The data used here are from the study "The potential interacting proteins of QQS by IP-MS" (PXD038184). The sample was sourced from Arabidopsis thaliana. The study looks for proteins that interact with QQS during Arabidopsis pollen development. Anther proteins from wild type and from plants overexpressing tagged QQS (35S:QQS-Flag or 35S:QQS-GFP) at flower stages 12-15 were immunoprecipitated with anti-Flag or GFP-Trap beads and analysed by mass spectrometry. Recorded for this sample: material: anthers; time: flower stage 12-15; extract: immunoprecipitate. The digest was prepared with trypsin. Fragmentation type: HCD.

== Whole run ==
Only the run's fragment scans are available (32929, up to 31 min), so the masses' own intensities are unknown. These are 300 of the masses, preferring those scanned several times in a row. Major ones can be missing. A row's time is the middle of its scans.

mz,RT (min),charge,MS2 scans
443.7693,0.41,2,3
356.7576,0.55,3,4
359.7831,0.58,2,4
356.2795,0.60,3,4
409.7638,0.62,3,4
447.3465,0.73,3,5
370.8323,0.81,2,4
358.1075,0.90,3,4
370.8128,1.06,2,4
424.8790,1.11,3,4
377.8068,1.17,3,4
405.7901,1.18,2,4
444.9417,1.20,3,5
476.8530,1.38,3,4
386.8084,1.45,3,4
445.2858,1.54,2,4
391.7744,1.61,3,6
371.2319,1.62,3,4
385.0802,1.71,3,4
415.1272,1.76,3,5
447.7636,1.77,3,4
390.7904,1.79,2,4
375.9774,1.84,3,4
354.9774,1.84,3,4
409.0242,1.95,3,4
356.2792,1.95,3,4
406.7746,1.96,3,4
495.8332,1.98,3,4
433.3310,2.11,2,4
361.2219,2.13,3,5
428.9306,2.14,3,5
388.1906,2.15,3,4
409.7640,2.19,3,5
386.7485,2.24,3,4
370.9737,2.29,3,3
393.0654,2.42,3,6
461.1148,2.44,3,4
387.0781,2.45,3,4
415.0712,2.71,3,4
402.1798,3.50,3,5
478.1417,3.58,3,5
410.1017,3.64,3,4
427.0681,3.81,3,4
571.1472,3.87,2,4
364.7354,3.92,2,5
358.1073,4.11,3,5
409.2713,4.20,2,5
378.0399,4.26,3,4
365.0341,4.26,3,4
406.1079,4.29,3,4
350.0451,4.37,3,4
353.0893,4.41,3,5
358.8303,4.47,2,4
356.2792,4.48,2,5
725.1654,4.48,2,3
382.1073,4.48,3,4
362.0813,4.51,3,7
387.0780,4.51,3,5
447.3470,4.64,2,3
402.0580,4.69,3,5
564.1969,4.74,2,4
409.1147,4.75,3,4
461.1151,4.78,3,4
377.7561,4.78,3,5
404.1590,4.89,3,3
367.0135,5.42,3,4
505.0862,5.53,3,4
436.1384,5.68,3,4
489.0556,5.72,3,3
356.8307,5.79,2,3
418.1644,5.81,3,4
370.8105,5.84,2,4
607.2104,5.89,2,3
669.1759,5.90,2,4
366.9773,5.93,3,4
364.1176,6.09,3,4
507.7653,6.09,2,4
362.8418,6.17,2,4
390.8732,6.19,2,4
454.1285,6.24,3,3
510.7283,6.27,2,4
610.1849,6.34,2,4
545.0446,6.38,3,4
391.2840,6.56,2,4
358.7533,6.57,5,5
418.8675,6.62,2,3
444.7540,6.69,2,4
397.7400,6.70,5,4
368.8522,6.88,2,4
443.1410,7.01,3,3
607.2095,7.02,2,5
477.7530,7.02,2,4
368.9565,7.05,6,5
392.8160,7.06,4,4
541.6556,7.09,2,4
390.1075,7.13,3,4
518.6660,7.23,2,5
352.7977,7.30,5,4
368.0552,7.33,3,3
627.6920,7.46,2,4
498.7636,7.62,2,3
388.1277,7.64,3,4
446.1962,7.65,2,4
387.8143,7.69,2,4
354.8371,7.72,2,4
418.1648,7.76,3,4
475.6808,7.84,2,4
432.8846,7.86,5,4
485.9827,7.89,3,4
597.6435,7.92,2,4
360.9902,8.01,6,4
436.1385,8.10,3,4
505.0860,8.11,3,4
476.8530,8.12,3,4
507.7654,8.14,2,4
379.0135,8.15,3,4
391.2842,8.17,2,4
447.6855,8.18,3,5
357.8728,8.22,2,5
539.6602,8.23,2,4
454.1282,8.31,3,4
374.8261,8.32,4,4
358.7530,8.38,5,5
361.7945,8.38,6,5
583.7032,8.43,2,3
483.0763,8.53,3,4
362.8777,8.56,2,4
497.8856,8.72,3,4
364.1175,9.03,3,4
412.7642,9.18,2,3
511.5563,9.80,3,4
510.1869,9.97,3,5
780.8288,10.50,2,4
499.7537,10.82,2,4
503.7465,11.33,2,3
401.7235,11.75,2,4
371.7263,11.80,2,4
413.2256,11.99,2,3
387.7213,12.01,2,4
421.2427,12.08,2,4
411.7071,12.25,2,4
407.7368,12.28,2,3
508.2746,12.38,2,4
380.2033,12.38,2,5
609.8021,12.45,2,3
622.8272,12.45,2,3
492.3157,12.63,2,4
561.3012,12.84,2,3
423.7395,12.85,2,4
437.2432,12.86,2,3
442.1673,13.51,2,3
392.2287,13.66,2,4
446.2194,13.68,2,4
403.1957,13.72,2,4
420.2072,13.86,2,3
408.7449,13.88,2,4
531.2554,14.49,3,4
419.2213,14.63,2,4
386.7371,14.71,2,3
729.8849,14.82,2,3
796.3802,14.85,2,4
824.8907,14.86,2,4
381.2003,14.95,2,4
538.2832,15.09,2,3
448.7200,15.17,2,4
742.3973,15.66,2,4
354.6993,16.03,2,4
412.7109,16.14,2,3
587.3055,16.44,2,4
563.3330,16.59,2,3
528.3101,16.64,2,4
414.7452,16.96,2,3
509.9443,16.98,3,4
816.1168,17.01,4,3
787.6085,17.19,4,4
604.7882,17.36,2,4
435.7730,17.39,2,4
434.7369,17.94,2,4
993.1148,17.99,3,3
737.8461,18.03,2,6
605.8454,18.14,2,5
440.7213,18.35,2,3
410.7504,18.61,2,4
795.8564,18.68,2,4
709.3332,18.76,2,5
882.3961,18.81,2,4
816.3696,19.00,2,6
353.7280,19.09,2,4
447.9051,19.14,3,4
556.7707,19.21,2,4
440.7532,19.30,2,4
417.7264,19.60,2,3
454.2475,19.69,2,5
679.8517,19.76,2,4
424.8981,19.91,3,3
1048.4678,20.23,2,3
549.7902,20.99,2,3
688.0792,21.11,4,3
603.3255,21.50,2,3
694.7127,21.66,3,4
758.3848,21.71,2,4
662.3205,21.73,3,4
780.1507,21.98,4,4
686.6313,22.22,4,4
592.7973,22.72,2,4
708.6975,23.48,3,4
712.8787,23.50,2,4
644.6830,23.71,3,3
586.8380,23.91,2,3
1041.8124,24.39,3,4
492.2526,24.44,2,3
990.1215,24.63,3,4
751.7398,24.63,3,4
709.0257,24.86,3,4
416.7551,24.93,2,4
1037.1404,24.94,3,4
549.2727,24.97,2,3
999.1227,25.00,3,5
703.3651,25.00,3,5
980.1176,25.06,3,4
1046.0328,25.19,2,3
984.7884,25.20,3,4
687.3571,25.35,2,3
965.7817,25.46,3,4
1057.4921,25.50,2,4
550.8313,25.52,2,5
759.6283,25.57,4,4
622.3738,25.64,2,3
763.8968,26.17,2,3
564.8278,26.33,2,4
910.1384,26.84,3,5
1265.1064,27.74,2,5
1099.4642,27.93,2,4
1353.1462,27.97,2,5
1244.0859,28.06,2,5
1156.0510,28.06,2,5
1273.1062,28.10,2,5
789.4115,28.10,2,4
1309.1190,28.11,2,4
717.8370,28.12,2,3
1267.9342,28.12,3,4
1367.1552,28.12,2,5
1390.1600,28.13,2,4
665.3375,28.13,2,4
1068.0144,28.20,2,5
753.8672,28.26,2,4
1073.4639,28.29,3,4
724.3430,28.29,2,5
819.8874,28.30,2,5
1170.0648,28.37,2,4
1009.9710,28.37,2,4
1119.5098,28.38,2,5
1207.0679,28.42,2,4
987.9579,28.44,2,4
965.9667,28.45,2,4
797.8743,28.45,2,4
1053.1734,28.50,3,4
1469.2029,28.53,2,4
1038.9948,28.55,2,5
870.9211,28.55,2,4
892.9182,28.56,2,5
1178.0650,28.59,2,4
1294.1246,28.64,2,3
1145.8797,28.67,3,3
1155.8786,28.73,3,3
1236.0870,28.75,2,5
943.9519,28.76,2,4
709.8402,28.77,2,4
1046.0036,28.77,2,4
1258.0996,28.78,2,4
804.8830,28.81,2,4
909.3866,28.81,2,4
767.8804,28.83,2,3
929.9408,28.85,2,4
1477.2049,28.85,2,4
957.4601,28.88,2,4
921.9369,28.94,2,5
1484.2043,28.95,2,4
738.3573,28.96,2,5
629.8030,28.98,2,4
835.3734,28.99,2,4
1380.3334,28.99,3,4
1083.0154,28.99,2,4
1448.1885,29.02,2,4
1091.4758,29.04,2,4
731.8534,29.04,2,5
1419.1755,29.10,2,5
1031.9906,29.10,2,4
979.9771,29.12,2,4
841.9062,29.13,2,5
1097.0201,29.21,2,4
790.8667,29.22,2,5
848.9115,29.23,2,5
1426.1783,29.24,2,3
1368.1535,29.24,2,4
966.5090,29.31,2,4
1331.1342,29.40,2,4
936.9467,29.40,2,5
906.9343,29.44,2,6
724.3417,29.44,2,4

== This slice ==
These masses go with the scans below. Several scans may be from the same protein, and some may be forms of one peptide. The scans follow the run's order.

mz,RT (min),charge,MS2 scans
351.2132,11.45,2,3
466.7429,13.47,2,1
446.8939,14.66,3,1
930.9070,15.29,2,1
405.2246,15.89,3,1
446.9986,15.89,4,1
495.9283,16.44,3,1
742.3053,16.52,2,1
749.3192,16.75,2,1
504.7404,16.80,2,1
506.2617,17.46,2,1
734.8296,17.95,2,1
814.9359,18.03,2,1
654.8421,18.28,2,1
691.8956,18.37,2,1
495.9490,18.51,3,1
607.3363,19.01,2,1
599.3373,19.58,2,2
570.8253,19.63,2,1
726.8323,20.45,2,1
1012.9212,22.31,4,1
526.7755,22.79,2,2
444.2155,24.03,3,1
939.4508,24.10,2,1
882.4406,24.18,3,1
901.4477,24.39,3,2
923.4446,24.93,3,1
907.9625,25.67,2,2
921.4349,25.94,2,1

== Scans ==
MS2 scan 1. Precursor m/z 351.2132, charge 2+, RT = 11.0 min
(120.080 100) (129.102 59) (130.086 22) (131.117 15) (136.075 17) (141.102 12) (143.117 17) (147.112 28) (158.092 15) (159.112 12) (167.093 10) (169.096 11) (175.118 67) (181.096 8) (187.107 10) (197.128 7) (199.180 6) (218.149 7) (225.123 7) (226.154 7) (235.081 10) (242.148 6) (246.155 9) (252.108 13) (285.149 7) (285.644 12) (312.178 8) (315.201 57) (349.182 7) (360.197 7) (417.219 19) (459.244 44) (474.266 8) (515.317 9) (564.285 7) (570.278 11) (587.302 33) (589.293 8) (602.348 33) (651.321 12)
Ions assigned: 147.112: y1, 218.149: y2, 315.201: y3, 515.317: y5, 602.348: y6, 187.107: b2, 129.102: y1-H2O, 130.086: y1-NH3, 169.096: b2-H2O, 159.112: a2
Putative peptide: VSSLPAK, probability 98%
Protein: Calcium-transporting ATPase 1, endoplasmic reticulum-type (ECA1, P92939) (or a close relative)

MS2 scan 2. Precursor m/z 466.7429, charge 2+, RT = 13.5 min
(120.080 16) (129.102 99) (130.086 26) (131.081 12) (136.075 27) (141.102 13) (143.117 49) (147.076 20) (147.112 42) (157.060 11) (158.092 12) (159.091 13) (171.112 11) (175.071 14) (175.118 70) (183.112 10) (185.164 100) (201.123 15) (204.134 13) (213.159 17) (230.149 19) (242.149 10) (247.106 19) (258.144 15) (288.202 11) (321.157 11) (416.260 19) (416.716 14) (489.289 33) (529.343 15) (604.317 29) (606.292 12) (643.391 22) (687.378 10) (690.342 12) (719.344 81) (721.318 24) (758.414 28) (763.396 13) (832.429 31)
Ions assigned: 175.118: y1, 288.202: y2, 416.260: y3, 529.343: y4, 643.391: y5, 758.414: y6, 175.071: b2, 158.092: y1-NH3, 157.060: b2-H2O, 147.076: a2
Putative peptide: SSDNLQLR, probability 99%
Protein: hypothetical protein (AT9943_LOCUS4695, A0A7G2E6P1)

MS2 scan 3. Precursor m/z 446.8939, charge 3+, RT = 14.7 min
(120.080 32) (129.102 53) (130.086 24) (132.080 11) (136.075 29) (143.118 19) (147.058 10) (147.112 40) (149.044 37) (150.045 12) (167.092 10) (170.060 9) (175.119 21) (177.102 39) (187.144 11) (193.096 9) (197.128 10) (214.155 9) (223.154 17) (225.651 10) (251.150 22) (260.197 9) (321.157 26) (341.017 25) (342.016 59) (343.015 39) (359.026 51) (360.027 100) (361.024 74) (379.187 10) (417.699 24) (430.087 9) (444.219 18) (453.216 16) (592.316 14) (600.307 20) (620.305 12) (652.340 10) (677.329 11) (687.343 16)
Ions assigned: 147.112: y1, 321.157: y2, 620.305: y5, 379.187: y6²⁺, 251.150: b2, 417.699: b7²⁺, 453.216: b8²⁺, 129.102: y1-H2O, 130.086: y1-NH3, 223.154: a2
Putative peptide: HLLSMHDAIC[+71.0371]K, probability 90%
Protein: Beta-D-glucopyranosyl abscisate beta-glucosidase (BGLU18, Q9SE50)

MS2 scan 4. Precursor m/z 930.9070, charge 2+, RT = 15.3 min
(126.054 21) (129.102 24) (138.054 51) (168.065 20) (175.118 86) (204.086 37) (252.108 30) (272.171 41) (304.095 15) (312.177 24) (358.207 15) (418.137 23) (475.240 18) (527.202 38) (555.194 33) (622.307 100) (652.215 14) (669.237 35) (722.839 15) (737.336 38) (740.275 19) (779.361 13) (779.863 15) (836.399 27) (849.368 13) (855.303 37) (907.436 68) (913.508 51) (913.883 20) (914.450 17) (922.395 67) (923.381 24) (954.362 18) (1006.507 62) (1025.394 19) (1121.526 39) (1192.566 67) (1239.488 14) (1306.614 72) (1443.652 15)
Ions assigned: 175.118: y1, 312.177: y2, 475.240: y3, 622.307: y4, 737.336: y5, 836.399: y6, 907.436: y7, 1006.507: y8, 1121.526: y9, 1192.566: y10, 1306.614: y11, 1443.652: y12, 779.361: y13²⁺, 304.095: b2, 418.137: b3, 555.194: b4, 669.237: b5, 740.275: b6, 855.303: b7, 954.362: b8, 1025.394: b9, 1239.488: b11, 652.215: b5-NH3, 527.202: a4, 922.395: parent-NH3²⁺, 252.108: int. NH, 779.863: y13²⁺+i
Putative peptide: C[+57.0215]E[+14.0157]NHNADVAVDFYHR, probability 90%
Protein: Beta-D-glucopyranosyl abscisate beta-glucosidase (BGLU18, Q9SE50)

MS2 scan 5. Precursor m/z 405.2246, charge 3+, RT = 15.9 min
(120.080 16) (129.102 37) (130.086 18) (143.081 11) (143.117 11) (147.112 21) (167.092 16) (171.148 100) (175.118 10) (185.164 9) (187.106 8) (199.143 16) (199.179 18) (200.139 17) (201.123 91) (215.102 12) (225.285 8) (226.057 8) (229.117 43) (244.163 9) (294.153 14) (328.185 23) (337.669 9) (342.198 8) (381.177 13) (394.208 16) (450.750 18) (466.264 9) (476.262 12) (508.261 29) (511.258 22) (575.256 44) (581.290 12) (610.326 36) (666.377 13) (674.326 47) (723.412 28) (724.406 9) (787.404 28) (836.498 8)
Ions assigned: 147.112: y1, 381.177: y3, 575.256: y4, 674.326: y5, 337.669: y5²⁺, 787.404: y6, 394.208: y6²⁺, 450.750: y7²⁺, 508.261: y8²⁺, 199.143: b2, 129.102: y1-H2O, 130.086: y1-NH3, 511.258: y4-CH4SO, 610.326: y5-CH4SO, 723.412: y6-CH4SO, 836.498: y7-CH4SO, 476.262: y8-CH4SO²⁺, 171.148: a2, 187.106: int. VD-CO, 201.123: int. DL-CO, 215.102: int. VD, 229.117: int. DL, 294.153: int. VH[+57.0215], 328.185: int. VDL, 342.198: int. DLI
Putative peptide: VVDLIVH[+57.0215]M[+15.9949]SK, probability 90%
Protein: Glyceraldehyde-3-phosphate dehydrogenase GAPC2, cytosolic (GAPC2, Q9FX54) (or a close relative)

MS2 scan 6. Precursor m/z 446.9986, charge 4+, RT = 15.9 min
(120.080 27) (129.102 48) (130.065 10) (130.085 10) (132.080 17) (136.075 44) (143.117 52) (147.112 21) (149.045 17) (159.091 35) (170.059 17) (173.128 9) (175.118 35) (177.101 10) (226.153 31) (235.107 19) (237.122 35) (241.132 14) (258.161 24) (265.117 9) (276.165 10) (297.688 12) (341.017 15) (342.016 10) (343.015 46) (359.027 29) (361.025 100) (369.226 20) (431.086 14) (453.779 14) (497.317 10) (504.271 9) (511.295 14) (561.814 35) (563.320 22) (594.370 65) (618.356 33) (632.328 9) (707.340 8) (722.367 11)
Ions assigned: 175.118: y1, 497.317: y4, 594.370: y5, 297.688: y5²⁺, 453.779: y8²⁺, 511.295: y9²⁺, 561.814: y10²⁺, 618.356: y11²⁺, 258.161: a2, 136.075: Imm-Y, 159.091: Imm-W
Putative peptide: WVTYITDSPKPPPKR, probability 99%
Protein: Probable 6-phosphogluconolactonase 5 (PGL5, Q8LEV7)

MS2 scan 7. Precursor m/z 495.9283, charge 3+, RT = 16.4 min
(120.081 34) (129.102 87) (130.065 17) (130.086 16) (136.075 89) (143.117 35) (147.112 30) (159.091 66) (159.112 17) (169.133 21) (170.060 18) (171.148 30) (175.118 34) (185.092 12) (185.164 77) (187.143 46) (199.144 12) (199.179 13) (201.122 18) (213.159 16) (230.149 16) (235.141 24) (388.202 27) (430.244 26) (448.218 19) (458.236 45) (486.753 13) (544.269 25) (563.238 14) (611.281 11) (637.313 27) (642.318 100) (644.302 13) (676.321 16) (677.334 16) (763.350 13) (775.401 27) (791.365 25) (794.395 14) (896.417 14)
Ions assigned: 175.118: y1, 430.244: y4, 642.318: y6, 486.753: y9²⁺, 544.269: y10²⁺, 637.313: y11²⁺, 213.159: b2, 185.164: a2, 159.091: Imm-W
Putative peptide: LVWDTTKPDGTPR, probability 99%
Protein: Putative GDP-L-fucose synthase 2 (GER2, Q9LMU0)

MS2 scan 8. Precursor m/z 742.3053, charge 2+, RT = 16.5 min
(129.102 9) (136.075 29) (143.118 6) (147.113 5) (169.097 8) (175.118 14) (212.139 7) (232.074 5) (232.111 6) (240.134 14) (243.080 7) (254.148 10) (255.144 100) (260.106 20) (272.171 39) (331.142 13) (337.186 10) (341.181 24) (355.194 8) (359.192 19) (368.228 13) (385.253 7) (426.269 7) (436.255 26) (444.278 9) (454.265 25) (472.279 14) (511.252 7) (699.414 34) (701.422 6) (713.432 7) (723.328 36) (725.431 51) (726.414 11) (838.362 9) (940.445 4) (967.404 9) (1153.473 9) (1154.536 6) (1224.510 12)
Ions assigned: 147.113: y1, 511.252: y4, 723.328: y6, 838.362: y7, 967.404: y8, 1153.473: y9, 1224.510: y10, 260.106: b2, 331.142: b3, 129.102: y1-H2O, 232.111: a2, 136.075: Imm-Y
Putative peptide: VC[+57.0215]AWEDPDSNYK, probability 90%
Protein: Probable 6-phosphogluconolactonase 5 (PGL5, Q8LEV7)

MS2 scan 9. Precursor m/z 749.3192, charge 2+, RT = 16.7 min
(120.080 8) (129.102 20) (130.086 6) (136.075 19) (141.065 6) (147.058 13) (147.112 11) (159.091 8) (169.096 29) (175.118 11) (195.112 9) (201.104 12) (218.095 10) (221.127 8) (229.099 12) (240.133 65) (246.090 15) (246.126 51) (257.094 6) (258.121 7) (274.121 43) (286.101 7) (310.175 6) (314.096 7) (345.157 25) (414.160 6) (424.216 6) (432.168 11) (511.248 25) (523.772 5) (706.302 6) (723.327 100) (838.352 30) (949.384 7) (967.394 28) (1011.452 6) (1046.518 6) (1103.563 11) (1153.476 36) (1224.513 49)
Against scan 8, this peptide measures about 14.03 Da heavier. Shared peaks include that scan's y1, y4, y6, y7, y8, y9 and y10.
Ions assigned: 147.112: y1, 310.175: y2, 424.216: y3, 511.248: y4, 723.327: y6, 838.352: y7, 967.394: y8, 1153.476: y9, 1224.513: y10, 274.121: b2, 345.157: b3, 129.102: y1-H2O, 130.086: y1-NH3, 706.302: y6-NH3, 949.384: y8-H2O, 246.126: a2, 218.095: int. C[+71.0371]A-CO, 246.090: int. C[+71.0371]A, 258.121: int. AW, 414.160: int. PDSN, 432.168: int. C[+71.0371]AW, 136.075: Imm-Y, 159.091: Imm-W
Putative peptide: VC[+71.0371]AWEDPDSNYK, probability 75%
Protein: Probable 6-phosphogluconolactonase 5 (PGL5, Q8LEV7), if the peptide is right

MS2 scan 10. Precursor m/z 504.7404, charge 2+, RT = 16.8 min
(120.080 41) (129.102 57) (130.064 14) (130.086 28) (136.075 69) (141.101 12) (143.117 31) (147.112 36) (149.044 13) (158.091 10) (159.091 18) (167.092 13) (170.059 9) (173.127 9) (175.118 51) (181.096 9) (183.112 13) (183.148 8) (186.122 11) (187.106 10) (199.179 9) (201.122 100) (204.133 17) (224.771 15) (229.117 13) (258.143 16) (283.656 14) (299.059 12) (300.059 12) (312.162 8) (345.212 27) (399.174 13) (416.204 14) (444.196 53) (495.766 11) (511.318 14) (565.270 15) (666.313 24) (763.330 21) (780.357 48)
Ions assigned: 175.118: y1, 565.270: y4, 666.313: y5, 780.357: y6, 229.117: b2, 158.091: y1-NH3, 763.330: y6-NH3, 201.122: a2, 120.080: Imm-F
Putative peptide: DLNTD[+57.0215]AFR, probability 70%
Protein: Beta-D-glucopyranosyl abscisate beta-glucosidase (BGLU18, Q9SE50), if the peptide is right

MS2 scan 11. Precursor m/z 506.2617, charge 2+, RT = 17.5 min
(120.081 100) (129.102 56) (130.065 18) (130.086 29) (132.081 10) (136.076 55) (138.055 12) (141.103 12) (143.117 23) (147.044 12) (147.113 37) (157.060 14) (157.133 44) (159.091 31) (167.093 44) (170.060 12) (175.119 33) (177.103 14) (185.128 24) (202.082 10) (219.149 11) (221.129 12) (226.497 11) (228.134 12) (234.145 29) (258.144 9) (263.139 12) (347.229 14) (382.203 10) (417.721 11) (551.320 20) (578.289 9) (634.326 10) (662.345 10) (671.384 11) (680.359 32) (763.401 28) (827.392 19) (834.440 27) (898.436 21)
Ions assigned: 147.113: y1, 234.145: y2, 347.229: y3, 551.320: y5, 680.359: y6, 827.392: y7, 898.436: y8, 185.128: b2, 129.102: y1-H2O, 130.086: y1-NH3, 662.345: y6-H2O, 763.401: y7-CH4SO, 834.440: y8-CH4SO, 157.133: a2, 120.081: Imm-F
Putative peptide: LAM[+15.9949]EGFLSK, probability 99%
Protein: Probable 6-phosphogluconolactonase 5 (PGL5, Q8LEV7)

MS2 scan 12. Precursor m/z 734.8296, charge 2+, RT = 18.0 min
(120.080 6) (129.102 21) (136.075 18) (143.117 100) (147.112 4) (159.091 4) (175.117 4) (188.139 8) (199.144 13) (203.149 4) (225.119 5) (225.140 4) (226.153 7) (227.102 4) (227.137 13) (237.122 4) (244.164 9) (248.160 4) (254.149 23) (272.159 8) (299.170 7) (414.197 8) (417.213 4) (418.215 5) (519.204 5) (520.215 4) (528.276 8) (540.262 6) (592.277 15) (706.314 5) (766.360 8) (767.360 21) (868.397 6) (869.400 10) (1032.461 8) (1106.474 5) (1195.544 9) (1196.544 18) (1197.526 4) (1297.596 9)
Ions assigned: 147.112: y1, 592.277: y6, 706.314: y7, 299.170: b2, 414.197: b3, 129.102: y1-H2O, 528.276: y6-CH4SO, 143.117: a1, 136.075: Imm-Y, 159.091: Imm-W
Putative peptide: [+57.0215]-LQDWYNPGSM[+15.9949]GK, probability 40%
Protein: Photosystem I chlorophyll a/b-binding protein 3-1, chloroplastic (LHCA3, Q9SY97), if the peptide is right

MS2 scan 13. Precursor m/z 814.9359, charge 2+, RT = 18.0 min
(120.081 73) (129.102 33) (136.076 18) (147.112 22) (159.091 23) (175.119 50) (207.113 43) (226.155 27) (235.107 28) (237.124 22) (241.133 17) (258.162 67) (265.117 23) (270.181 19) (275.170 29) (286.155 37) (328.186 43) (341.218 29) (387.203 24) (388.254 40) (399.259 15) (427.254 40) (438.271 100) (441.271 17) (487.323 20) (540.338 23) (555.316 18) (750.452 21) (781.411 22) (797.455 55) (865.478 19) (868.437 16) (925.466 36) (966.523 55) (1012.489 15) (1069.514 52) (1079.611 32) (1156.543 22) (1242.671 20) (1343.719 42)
Ions assigned: 147.112: y1, 341.218: y3, 438.271: y4, 750.452: y7, 865.478: y8, 966.523: y9, 1079.611: y10, 1242.671: y11, 1343.719: y12, 286.155: b2, 387.203: b3, 129.102: y1-H2O, 226.155: y2-H2O, 258.162: a2, 136.076: Imm-Y, 159.091: Imm-W
Putative peptide: WVTYITDSPKPPPK, probability 99%
Protein: Probable 6-phosphogluconolactonase 5 (PGL5, Q8LEV7)

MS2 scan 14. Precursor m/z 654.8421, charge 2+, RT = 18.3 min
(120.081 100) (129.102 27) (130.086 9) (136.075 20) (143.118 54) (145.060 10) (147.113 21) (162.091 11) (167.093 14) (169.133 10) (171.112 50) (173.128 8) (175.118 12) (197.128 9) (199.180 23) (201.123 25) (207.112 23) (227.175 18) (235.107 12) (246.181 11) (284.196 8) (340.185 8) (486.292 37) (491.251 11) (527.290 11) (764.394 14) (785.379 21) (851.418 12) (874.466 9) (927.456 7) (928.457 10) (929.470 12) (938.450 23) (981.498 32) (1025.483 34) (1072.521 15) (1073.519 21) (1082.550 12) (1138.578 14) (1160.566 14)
Ions assigned: 147.113: y1, 246.181: y2, 764.394: y7, 851.418: y8, 938.450: y9, 1025.483: y10, 1138.578: y11, 171.112: b2, 284.196: b3, 129.102: y1-H2O, 130.086: y1-NH3, 527.290: b6-H2O, 143.118: a2, 145.060: int. SG, 173.128: int. LS-CO, 201.123: int. LS, 120.081: Imm-F
Putative peptide: AVLSSSGFQADVK, probability 99%
Protein: Proteasome subunit beta type-1 (PBF1, P42742)

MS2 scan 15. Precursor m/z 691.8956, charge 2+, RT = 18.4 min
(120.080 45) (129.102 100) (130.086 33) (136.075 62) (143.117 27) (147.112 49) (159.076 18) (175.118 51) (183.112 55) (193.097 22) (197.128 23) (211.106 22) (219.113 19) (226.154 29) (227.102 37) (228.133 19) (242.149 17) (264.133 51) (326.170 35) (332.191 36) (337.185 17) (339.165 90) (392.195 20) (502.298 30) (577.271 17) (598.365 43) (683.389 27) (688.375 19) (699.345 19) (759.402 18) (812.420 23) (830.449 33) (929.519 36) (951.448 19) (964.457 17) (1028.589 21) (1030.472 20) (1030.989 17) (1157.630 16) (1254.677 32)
Ions assigned: 147.112: y1, 332.191: y3, 502.298: y5, 688.375: y6, 759.402: y7, 830.449: y8, 929.519: y9, 1028.589: y10, 1157.630: y11, 1254.677: y12, 226.154: b2, 129.102: y1-H2O, 130.086: y1-NH3, 337.185: b3-H2O, 228.133: int. GIG, 242.149: int. VAA, 326.170: int. PEV
Putative peptide: KPEVVAAWGIGQK, probability 99%
Protein: COP9 signalosome complex subunit 8 (CSN8, P43255)

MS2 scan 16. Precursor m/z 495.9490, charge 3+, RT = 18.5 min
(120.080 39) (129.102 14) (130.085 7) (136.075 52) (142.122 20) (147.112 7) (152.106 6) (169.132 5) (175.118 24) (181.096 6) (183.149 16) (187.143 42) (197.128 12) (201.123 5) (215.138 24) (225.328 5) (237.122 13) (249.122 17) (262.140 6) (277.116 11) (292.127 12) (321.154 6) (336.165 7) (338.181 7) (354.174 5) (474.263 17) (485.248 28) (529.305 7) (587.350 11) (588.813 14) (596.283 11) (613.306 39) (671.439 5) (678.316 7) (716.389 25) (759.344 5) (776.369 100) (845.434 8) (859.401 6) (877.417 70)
Ions assigned: 147.112: y1, 262.140: y2, 588.813: y10²⁺, 197.128: b2, 129.102: y1-H2O, 130.085: y1-NH3, 474.263: y8-NH3²⁺, 169.132: a2, 136.075: Imm-Y
Putative peptide: VPIPDKNIYAIDK, probability 90%
Protein: Probable 6-phosphogluconolactonase 5 (PGL5, Q8LEV7)

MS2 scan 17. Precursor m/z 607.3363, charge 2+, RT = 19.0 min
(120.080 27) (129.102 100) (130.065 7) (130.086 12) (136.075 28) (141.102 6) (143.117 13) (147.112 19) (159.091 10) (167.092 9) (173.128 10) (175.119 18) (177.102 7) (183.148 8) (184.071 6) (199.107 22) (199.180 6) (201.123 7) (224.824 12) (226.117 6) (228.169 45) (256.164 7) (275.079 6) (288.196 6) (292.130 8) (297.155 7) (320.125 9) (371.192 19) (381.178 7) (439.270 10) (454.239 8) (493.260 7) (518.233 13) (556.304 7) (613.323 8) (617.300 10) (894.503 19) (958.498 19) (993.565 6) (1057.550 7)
Ions assigned: 147.112: y1, 381.178: y3, 518.233: y4, 617.300: y5, 958.498: y8, 1057.550: y9, 256.164: b2, 371.192: b3, 130.086: y1-NH3, 454.239: y4-CH4SO, 894.503: y8-CH4SO, 993.565: y9-CH4SO, 129.102: a1, 228.169: a2
Putative peptide: [+57.0215]-VVDLIVHM[+15.9949]SK, probability 85%
Protein: Glyceraldehyde-3-phosphate dehydrogenase GAPC2, cytosolic (GAPC2, Q9FX54) (or a close relative)

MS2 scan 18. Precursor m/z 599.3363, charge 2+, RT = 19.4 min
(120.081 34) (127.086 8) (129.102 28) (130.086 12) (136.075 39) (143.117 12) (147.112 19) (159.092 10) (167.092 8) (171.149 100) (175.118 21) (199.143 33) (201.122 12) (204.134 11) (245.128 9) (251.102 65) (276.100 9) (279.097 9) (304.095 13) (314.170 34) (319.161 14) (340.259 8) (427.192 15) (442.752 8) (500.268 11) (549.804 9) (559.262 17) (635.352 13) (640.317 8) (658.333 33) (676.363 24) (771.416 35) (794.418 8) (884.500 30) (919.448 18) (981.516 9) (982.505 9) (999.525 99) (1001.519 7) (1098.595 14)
Against scan 5, the neutral mass is about 15.99 Da lighter. The peaks in common include scan 5's b2 and y1. Shifted by that mass, divided by the ion's charge: scan 5's y4 to 559.262, y5 to 658.333, y6 to 771.416, y7²⁺ to 442.752, y8²⁺ to 500.268.
Ions assigned: 147.112: y1, 559.262: y4, 658.333: y5, 771.416: y6, 884.500: y7, 442.752: y7²⁺, 999.525: y8, 500.268: y8²⁺, 1098.595: y9, 549.804: y9²⁺, 199.143: b2, 314.170: b3, 129.102: y1-H2O, 130.086: y1-NH3, 640.317: y5-H2O, 981.516: y8-H2O, 982.505: y8-NH3, 171.149: a2
Putative peptide: VVDLIVH[+57.0215]MSK, probability 65% / VVDLIVHM[+57.0215]SK, probability 10%
Positional isomers that this scan does not fully resolve.
Protein: Glyceraldehyde-3-phosphate dehydrogenase GAPC2, cytosolic (GAPC2, Q9FX54) (or a close relative), if the peptide is right

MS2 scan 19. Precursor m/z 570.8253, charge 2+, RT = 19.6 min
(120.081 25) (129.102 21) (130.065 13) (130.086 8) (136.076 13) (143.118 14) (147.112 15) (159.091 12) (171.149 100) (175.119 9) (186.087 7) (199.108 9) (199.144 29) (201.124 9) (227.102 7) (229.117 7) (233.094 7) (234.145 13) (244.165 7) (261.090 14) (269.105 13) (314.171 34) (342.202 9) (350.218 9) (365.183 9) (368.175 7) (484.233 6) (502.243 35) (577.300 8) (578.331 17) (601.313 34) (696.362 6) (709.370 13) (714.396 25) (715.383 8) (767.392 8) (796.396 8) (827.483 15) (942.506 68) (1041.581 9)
Compared with scan 5, this peptide measures about 73.02 Da lighter. Recurring here: that scan's b2 and y1. Shifted by that mass: scan 5's y4 to 502.243, y5 to 601.313, y6 to 714.396.
Ions assigned: 147.112: y1, 234.145: y2, 365.183: y3, 502.243: y4, 601.313: y5, 714.396: y6, 827.483: y7, 942.506: y8, 1041.581: y9, 199.144: b2, 314.171: b3, 129.102: y1-H2O, 130.086: y1-NH3, 484.233: y4-H2O, 171.149: a2, 201.124: int. DL-CO, 229.117: int. DL, 269.105: int. HM, 342.202: int. DLI, 350.218: int. IVH, 368.175: int. VHM
Putative peptide: VVDLIVHMSK, probability 99%
Protein: Glyceraldehyde-3-phosphate dehydrogenase GAPC2, cytosolic (GAPC2, Q9FX54) (or a close relative)

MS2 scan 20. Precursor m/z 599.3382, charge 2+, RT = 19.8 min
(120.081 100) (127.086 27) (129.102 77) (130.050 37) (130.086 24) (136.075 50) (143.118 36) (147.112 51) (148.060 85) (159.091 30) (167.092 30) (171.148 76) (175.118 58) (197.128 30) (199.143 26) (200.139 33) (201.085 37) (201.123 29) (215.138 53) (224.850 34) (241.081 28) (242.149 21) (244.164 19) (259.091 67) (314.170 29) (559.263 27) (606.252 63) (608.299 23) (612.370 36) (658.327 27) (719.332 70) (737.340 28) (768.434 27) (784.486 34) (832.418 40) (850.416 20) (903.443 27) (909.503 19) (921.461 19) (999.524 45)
Against scan 19, this peptide measures about 57.03 Da heavier. The peaks in common include scan 19's b2, b3 and y1. Shifted by that mass: scan 19's y4 to 559.263, y5 to 658.327, y8 to 999.524.
Ions assigned: 147.112: y1, 559.263: y4, 658.327: y5, 999.524: y8, 199.143: b2, 314.170: b3, 129.102: y1-H2O, 130.086: y1-NH3, 171.148: a2
Putative peptide: VVDLIVH[+57.0215]MSK, probability 60% / VVDLIVHM[+57.0215]SK, probability 15%
Positional isomers that this scan does not fully resolve.
Protein: Glyceraldehyde-3-phosphate dehydrogenase GAPC2, cytosolic (GAPC2, Q9FX54) (or a close relative), if the peptide is right

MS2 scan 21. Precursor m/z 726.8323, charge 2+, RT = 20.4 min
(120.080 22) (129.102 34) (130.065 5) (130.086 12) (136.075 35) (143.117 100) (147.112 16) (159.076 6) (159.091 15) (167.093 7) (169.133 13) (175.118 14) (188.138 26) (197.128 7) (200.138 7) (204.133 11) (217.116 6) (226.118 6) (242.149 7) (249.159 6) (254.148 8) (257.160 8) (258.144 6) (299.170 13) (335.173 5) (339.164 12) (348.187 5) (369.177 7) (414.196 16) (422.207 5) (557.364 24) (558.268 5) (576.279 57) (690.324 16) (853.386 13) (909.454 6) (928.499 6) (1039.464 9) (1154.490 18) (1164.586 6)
Ions assigned: 147.112: y1, 204.133: y2, 335.173: y3, 422.207: y4, 576.279: y6, 690.324: y7, 853.386: y8, 1039.464: y9, 1154.490: y10, 299.170: b2, 414.196: b3, 129.102: y1-H2O, 130.086: y1-NH3, 558.268: y6-H2O, 143.117: a1, 136.075: Imm-Y, 159.091: Imm-W
Putative peptide: [+57.0215]-LQDWYNPGSMGK, probability 75%
Protein: Photosystem I chlorophyll a/b-binding protein 3-1, chloroplastic (LHCA3, Q9SY97), if the peptide is right

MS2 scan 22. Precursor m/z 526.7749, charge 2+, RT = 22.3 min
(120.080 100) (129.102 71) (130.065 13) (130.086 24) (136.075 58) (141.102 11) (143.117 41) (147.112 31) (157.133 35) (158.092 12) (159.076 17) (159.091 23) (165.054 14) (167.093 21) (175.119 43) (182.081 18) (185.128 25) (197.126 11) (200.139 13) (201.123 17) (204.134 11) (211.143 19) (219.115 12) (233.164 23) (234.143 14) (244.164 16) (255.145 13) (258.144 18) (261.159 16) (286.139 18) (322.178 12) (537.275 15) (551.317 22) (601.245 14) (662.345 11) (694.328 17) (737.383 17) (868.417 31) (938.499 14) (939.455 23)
Compared with scan 11, the neutral mass is about 41.03 Da heavier. Shared peaks include scan 11's b2, y1, y2 and y5. Shifted by that mass: that scan's y7 to 868.417, y8 to 939.455.
Ions assigned: 147.112: y1, 234.143: y2, 551.317: y5, 737.383: y6, 868.417: y7, 939.455: y8, 185.128: b2, 129.102: y1-H2O, 130.086: y1-NH3, 157.133: a2, 120.080: Imm-F
Putative peptide: LAME[+57.0215]GFLSK, probability 70% / LAM[+57.0215]EGFLSK, probability 5%
Positional isomers that this scan does not fully resolve.
Protein: Probable 6-phosphogluconolactonase 5 (PGL5, Q8LEV7), if the peptide is right

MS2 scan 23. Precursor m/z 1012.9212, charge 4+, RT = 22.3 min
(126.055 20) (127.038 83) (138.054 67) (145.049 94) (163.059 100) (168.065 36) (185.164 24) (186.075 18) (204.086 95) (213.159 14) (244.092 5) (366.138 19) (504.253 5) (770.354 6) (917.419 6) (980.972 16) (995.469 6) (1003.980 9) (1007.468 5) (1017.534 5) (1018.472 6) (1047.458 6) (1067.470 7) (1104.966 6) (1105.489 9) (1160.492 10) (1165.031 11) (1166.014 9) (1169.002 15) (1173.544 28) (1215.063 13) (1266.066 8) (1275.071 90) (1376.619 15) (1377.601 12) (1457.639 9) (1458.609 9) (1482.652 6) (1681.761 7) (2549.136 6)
Ions assigned: 504.253: y4, 770.354: y6, 917.419: y7, 1018.472: y8, 1067.470: y17²⁺, 213.159: b2, 185.164: a2, 138.054: oxonium HexNAc fragment, 168.065: oxonium HexNAc-2H2O, 186.075: oxonium HexNAc-H2O, 204.086: oxonium HexNAc, 366.138: oxonium HexHexNAc, 1173.544: Y0²⁺, 1275.071: Y1²⁺, 1376.619: Y2²⁺, 1457.639: Y3²⁺, 2549.136: Y1, 244.092: int. QD
Putative peptide: IVQDFTEYAN[+1702.5813]FTFHEYGHK, probability 90%
Protein: Beta-D-glucopyranosyl abscisate beta-glucosidase (BGLU18, Q9SE50)

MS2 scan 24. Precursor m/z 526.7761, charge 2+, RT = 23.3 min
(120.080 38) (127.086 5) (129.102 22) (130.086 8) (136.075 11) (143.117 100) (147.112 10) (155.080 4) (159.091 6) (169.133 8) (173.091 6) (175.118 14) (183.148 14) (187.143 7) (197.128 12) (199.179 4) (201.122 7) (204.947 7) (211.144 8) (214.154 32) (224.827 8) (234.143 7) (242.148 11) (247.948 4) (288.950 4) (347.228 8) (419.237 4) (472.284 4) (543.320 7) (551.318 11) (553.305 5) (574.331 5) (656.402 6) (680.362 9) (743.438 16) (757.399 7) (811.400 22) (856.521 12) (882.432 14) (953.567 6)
Relative to scan 11, the neutral mass is about 41.03 Da heavier. Recurring here: that scan's y1, y2, y3, y5 and y6.
Ions assigned: 147.112: y1, 234.143: y2, 347.228: y3, 551.318: y5, 680.362: y6, 811.400: y7, 882.432: y8, 242.148: b2, 129.102: y1-H2O, 130.086: y1-NH3, 143.117: a1, 214.154: a2, 201.122: int. LS, 120.080: Imm-F
Putative peptide: [+57.0215]-LAMEGFLSK, probability 85%
Protein: Probable 6-phosphogluconolactonase 5 (PGL5, Q8LEV7)

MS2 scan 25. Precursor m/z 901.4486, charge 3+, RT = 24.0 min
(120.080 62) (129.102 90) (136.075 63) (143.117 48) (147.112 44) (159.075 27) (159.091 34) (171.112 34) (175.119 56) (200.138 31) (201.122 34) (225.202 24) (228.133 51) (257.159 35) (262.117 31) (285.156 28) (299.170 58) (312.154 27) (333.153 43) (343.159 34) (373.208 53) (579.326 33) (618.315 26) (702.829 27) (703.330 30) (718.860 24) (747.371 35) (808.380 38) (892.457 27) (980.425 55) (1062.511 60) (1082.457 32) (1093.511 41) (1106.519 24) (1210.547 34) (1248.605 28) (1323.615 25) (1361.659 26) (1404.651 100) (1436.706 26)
Ions assigned: 175.119: y1, 618.315: y6, 1436.706: y13, 718.860: y13²⁺, 1062.511: y18²⁺, 171.112: b2, 579.326: b6, 1248.605: b11-H2O, 143.117: a2, 120.080: Imm-F, 159.091: Imm-W
Putative peptide: IGIAHSPAWFE[+57.0215]PQDLEHVGGSIER, probability 30%
Protein: Beta-D-glucopyranosyl abscisate beta-glucosidase (BGLU18, Q9SE50), if the peptide is right

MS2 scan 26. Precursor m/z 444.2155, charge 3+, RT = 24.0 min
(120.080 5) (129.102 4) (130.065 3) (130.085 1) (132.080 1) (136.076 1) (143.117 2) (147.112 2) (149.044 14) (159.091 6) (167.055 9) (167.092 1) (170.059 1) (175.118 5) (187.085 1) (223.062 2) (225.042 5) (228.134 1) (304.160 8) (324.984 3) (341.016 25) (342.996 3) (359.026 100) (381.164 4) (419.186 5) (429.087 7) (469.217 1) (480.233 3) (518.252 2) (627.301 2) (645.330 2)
Ions assigned: 175.118: y1, 304.160: y2, 419.186: y3, 518.252: y4, 381.164: b2, 480.233: b3, 627.301: b4, 120.080: Imm-F, 159.091: Imm-W
Putative peptide: WH[+57.0215]VFWVDER, probability 60% / [+57.0215]-WHVFWVDER, probability 10%
Positional isomers that this scan does not fully resolve.
Protein: Probable 6-phosphogluconolactonase 5 (PGL5, Q8LEV7), if the peptide is right

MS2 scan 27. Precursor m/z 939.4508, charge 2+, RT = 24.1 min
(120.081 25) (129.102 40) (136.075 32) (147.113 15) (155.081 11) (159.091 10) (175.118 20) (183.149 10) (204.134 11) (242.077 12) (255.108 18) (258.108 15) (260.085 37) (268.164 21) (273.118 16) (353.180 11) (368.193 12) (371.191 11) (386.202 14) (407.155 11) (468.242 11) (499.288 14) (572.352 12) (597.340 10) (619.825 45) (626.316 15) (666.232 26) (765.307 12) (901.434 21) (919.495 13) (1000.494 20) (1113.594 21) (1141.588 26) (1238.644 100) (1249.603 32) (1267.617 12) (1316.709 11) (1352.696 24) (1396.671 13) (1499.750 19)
Ions assigned: 147.113: y1, 204.134: y2, 468.242: y4, 626.316: y6, 901.434: y8, 1000.494: y9, 1113.594: y10, 260.085: b2, 666.232: b5, 765.307: b6, 129.102: y1-H2O, 242.077: b2-H2O, 407.155: int. DYQ, 120.081: Imm-F, 136.075: Imm-Y
Putative peptide: [+57.0215]-SDYQDVIVFQSATYGK, probability 55% / SD[+57.0215]YQDVIVFQSATYGK, probability 15%
Positional isomers that this scan does not fully resolve.
Protein: Spermidine synthase 1 (SPDSYN1, Q9ZUB3) (or a close relative), if the peptide is right

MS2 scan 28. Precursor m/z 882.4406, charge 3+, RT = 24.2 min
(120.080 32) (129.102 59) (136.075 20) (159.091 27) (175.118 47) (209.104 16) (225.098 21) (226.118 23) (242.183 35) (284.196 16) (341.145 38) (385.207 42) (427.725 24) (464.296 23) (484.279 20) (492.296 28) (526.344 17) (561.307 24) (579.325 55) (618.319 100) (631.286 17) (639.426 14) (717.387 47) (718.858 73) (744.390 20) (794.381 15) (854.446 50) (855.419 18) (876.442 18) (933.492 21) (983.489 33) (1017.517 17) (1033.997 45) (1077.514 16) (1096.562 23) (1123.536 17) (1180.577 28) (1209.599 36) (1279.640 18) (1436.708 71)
Ions assigned: 175.118: y1, 618.319: y6, 717.387: y7, 854.446: y8, 427.725: y8²⁺, 983.489: y9, 1096.562: y10, 1436.708: y13, 718.858: y13²⁺, 1033.997: y18²⁺, 1077.514: y19²⁺, 284.196: b3, 492.296: b5, 579.325: b6, 933.492: b9, 1209.599: b11, 464.296: a5, 876.442: parent-H2O³⁺, 209.104: int. AH, 225.098: int. HS, 226.118: int. PQ, 341.145: int. PQD, 631.286: int. PAWFE, 120.080: Imm-F, 159.091: Imm-W
Putative peptide: IGIAHSPAWFEPQDLEHVGGSIER, probability 99%
Protein: Beta-D-glucopyranosyl abscisate beta-glucosidase (BGLU18, Q9SE50)

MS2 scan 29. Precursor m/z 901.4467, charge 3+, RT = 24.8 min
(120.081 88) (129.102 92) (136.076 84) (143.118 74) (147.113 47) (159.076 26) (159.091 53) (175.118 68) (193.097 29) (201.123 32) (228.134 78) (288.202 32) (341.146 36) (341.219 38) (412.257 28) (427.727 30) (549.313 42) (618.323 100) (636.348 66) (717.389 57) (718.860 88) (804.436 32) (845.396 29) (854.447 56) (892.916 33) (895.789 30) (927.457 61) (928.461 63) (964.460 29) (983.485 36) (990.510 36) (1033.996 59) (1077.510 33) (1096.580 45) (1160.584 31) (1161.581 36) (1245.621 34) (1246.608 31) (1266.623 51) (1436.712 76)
Against scan 28, this peptide measures about 57.02 Da heavier. Recurring here: that scan's y8, y8²⁺, y9, y10, y13, y13²⁺, y18²⁺ and y19²⁺. Moved by the same mass: that scan's b3 to 341.219, b5 to 549.313, b6 to 636.348, b9 to 990.510, b11 to 1266.623.
Ions assigned: 175.118: y1, 618.323: y6, 717.389: y7, 854.447: y8, 427.727: y8²⁺, 983.485: y9, 1096.580: y10, 1436.712: y13, 718.860: y13²⁺, 1033.996: y18²⁺, 1077.510: y19²⁺, 228.134: b2, 341.219: b3, 412.257: b4, 549.313: b5, 636.348: b6, 804.436: b8, 990.510: b9, 1266.623: b11, 143.118: a1, 201.123: int. SI, 341.146: int. PQD, 120.081: Imm-F, 159.091: Imm-W
Putative peptide: [+57.0215]-IGIAHSPAWFEPQDLEHVGGSIER, probability 75%
Protein: Beta-D-glucopyranosyl abscisate beta-glucosidase (BGLU18, Q9SE50), if the peptide is right

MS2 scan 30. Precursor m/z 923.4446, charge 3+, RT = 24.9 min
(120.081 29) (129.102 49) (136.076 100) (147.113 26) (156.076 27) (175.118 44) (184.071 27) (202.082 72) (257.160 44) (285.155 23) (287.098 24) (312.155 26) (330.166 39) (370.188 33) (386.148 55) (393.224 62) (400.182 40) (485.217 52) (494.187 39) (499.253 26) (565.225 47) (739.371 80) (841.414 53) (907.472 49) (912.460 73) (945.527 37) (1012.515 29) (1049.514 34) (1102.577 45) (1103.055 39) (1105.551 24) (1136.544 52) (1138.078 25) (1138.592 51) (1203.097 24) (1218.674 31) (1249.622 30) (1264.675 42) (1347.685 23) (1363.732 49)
Ions assigned: 175.118: y1, 393.224: y3, 841.414: y7, 912.460: y8, 1049.514: y9, 1136.544: y10, 1249.622: y11, 907.472: y16²⁺, 1102.577: y19²⁺, 1138.078: y20²⁺, 202.082: b2, 494.187: b4, 565.225: b5, 1012.515: y18-NH3²⁺, 184.071: b2-H2O, 120.081: Imm-F, 136.076: Imm-Y
Putative peptide: [+57.0215]-SGYEAYQVSHNLLLSHAYAVDAFR, probability 40%
Protein: Beta-D-glucopyranosyl abscisate beta-glucosidase (BGLU18, Q9SE50), if the peptide is right

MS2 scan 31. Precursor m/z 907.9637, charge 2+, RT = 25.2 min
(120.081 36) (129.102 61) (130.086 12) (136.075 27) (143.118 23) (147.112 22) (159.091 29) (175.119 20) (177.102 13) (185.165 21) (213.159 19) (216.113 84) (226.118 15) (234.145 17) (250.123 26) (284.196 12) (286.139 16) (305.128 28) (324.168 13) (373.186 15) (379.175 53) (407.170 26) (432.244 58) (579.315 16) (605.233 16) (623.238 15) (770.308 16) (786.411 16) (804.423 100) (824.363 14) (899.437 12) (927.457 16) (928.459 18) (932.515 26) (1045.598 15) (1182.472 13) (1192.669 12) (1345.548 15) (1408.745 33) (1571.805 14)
Ions assigned: 147.112: y1, 234.145: y2, 432.244: y4, 579.315: y5, 804.423: y7, 932.515: y8, 1045.598: y9, 1192.669: y10, 1408.745: y12, 1571.805: y13, 786.411: y13²⁺, 407.170: b2, 623.238: b4, 770.308: b5, 129.102: y1-H2O, 130.086: y1-NH3, 605.233: b4-H2O, 216.113: a1, 379.175: a2, 899.437: parent-NH3²⁺, 226.118: int. PQ, 286.139: int. PTS, 373.186: int. PQF, 120.081: Imm-F, 136.075: Imm-Y, 159.091: Imm-W
Putative peptide: [+57.0215]-WYSEFLKPQFPTSK, probability 90%
Protein: Beta-D-glucopyranosyl abscisate beta-glucosidase (BGLU18, Q9SE50)

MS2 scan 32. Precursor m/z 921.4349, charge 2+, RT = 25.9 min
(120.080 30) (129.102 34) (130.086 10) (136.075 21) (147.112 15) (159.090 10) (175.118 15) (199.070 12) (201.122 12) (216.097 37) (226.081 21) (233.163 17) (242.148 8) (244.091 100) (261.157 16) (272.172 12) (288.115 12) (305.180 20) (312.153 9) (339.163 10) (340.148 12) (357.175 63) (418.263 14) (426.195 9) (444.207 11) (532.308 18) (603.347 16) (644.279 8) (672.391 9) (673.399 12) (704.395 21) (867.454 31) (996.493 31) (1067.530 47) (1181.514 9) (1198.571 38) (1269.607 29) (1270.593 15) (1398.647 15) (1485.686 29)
Ions assigned: 147.112: y1, 305.180: y3, 418.263: y4, 532.308: y5, 603.347: y6, 704.395: y7, 867.454: y8, 996.493: y9, 1067.530: y10, 1198.571: y11, 1269.607: y12, 1398.647: y13, 1485.686: y14, 244.091: b2, 357.175: b3, 444.207: b4, 644.279: b6, 129.102: y1-H2O, 130.086: y1-NH3, 201.122: y2-NH3, 226.081: b2-H2O, 339.163: b3-H2O, 340.148: b3-NH3, 426.195: b4-H2O, 216.097: a2, 288.115: int. SEA, 136.075: Imm-Y
Putative peptide: NELSEAMAEYTANLSAK, probability 99%
Protein: Probable 6-phosphogluconolactonase 5 (PGL5, Q8LEV7)

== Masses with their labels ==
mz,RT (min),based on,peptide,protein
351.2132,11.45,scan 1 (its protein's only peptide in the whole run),VSSLPAK,ECA1 (or a close relative) (rests on one peptide)
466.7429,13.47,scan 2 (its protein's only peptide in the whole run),SSDNLQLR,hypothetical protein (A0A7G2E6P1) (rests on one peptide)
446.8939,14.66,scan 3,HLLSMHDAIC[+71.0371]K,BGLU18
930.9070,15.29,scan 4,C[+57.0215]E[+14.0157]NHNADVAVDFYHR,BGLU18
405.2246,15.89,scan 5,VVDLIVH[+57.0215]M[+15.9949]SK,GAPC2 (or a close relative)
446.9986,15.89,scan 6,WVTYITDSPKPPPKR,PGL5
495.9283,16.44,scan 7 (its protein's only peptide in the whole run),LVWDTTKPDGTPR,GER2 (rests on one peptide)
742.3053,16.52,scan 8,VC[+57.0215]AWEDPDSNYK,PGL5
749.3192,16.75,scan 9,VC[+71.0371]AWEDPDSNYK (uncertain),"PGL5, if the peptide is right"
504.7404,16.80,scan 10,DLNTD[+57.0215]AFR (uncertain),"BGLU18, if the peptide is right"
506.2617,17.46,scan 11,LAM[+15.9949]EGFLSK,PGL5
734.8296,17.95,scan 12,[+57.0215]-LQDWYNPGSM[+15.9949]GK (only a guess),"LHCA3, if the peptide is right"
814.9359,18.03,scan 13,WVTYITDSPKPPPK,PGL5
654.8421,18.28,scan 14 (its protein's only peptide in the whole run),AVLSSSGFQADVK,PBF1 (rests on one peptide)
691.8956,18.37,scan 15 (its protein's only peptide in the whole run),KPEVVAAWGIGQK,CSN8 (rests on one peptide)
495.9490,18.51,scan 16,VPIPDKNIYAIDK,PGL5
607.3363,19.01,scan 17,[+57.0215]-VVDLIVHM[+15.9949]SK,GAPC2 (or a close relative)
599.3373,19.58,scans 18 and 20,VVDLIVH[+57.0215]MSK (uncertain),"GAPC2 (or a close relative), if the peptide is right"
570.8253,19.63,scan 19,VVDLIVHMSK,GAPC2 (or a close relative)
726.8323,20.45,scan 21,[+57.0215]-LQDWYNPGSMGK (uncertain),"LHCA3, if the peptide is right"
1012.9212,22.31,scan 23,IVQDFTEYAN[+1702.5813]FTFHEYGHK,BGLU18
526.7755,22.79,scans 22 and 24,[+57.0215]-LAMEGFLSK,PGL5
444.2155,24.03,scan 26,WH[+57.0215]VFWVDER (uncertain),"PGL5, if the peptide is right"
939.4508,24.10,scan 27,[+57.0215]-SDYQDVIVFQSATYGK (uncertain),"SPDSYN1 (or a close relative), if the peptide is right"
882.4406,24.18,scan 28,IGIAHSPAWFEPQDLEHVGGSIER,BGLU18
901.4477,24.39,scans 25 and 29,[+57.0215]-IGIAHSPAWFEPQDLEHVGGSIER (uncertain),"BGLU18, if the peptide is right"
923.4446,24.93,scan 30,[+57.0215]-SGYEAYQVSHNLLLSHAYAVDAFR (only a guess),"BGLU18, if the peptide is right"
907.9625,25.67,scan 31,[+57.0215]-WYSEFLKPQFPTSK,BGLU18
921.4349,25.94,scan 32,NELSEAMAEYTANLSAK,PGL5

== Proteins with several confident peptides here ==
- Scans 3, 4, 23, 28 and 31: 5 peptides of Beta-D-glucopyranosyl abscisate beta-glucosidase (BGLU18, Q9SE50). These scans cover residues 84-98, 180-198, 275-298, 452-462 and 510-523 of its 528 residues. Scans 10, 25, 29 and 30 may belong here too.
- Scans 6, 8, 11, 13, 16, 24 and 32: 6 peptides of Probable 6-phosphogluconolactonase 5 (PGL5, Q8LEV7). These scans cover residues 13-29, 76-109 and 177-191 of its 252 residues. Scans 9, 22 and 26 may belong here too.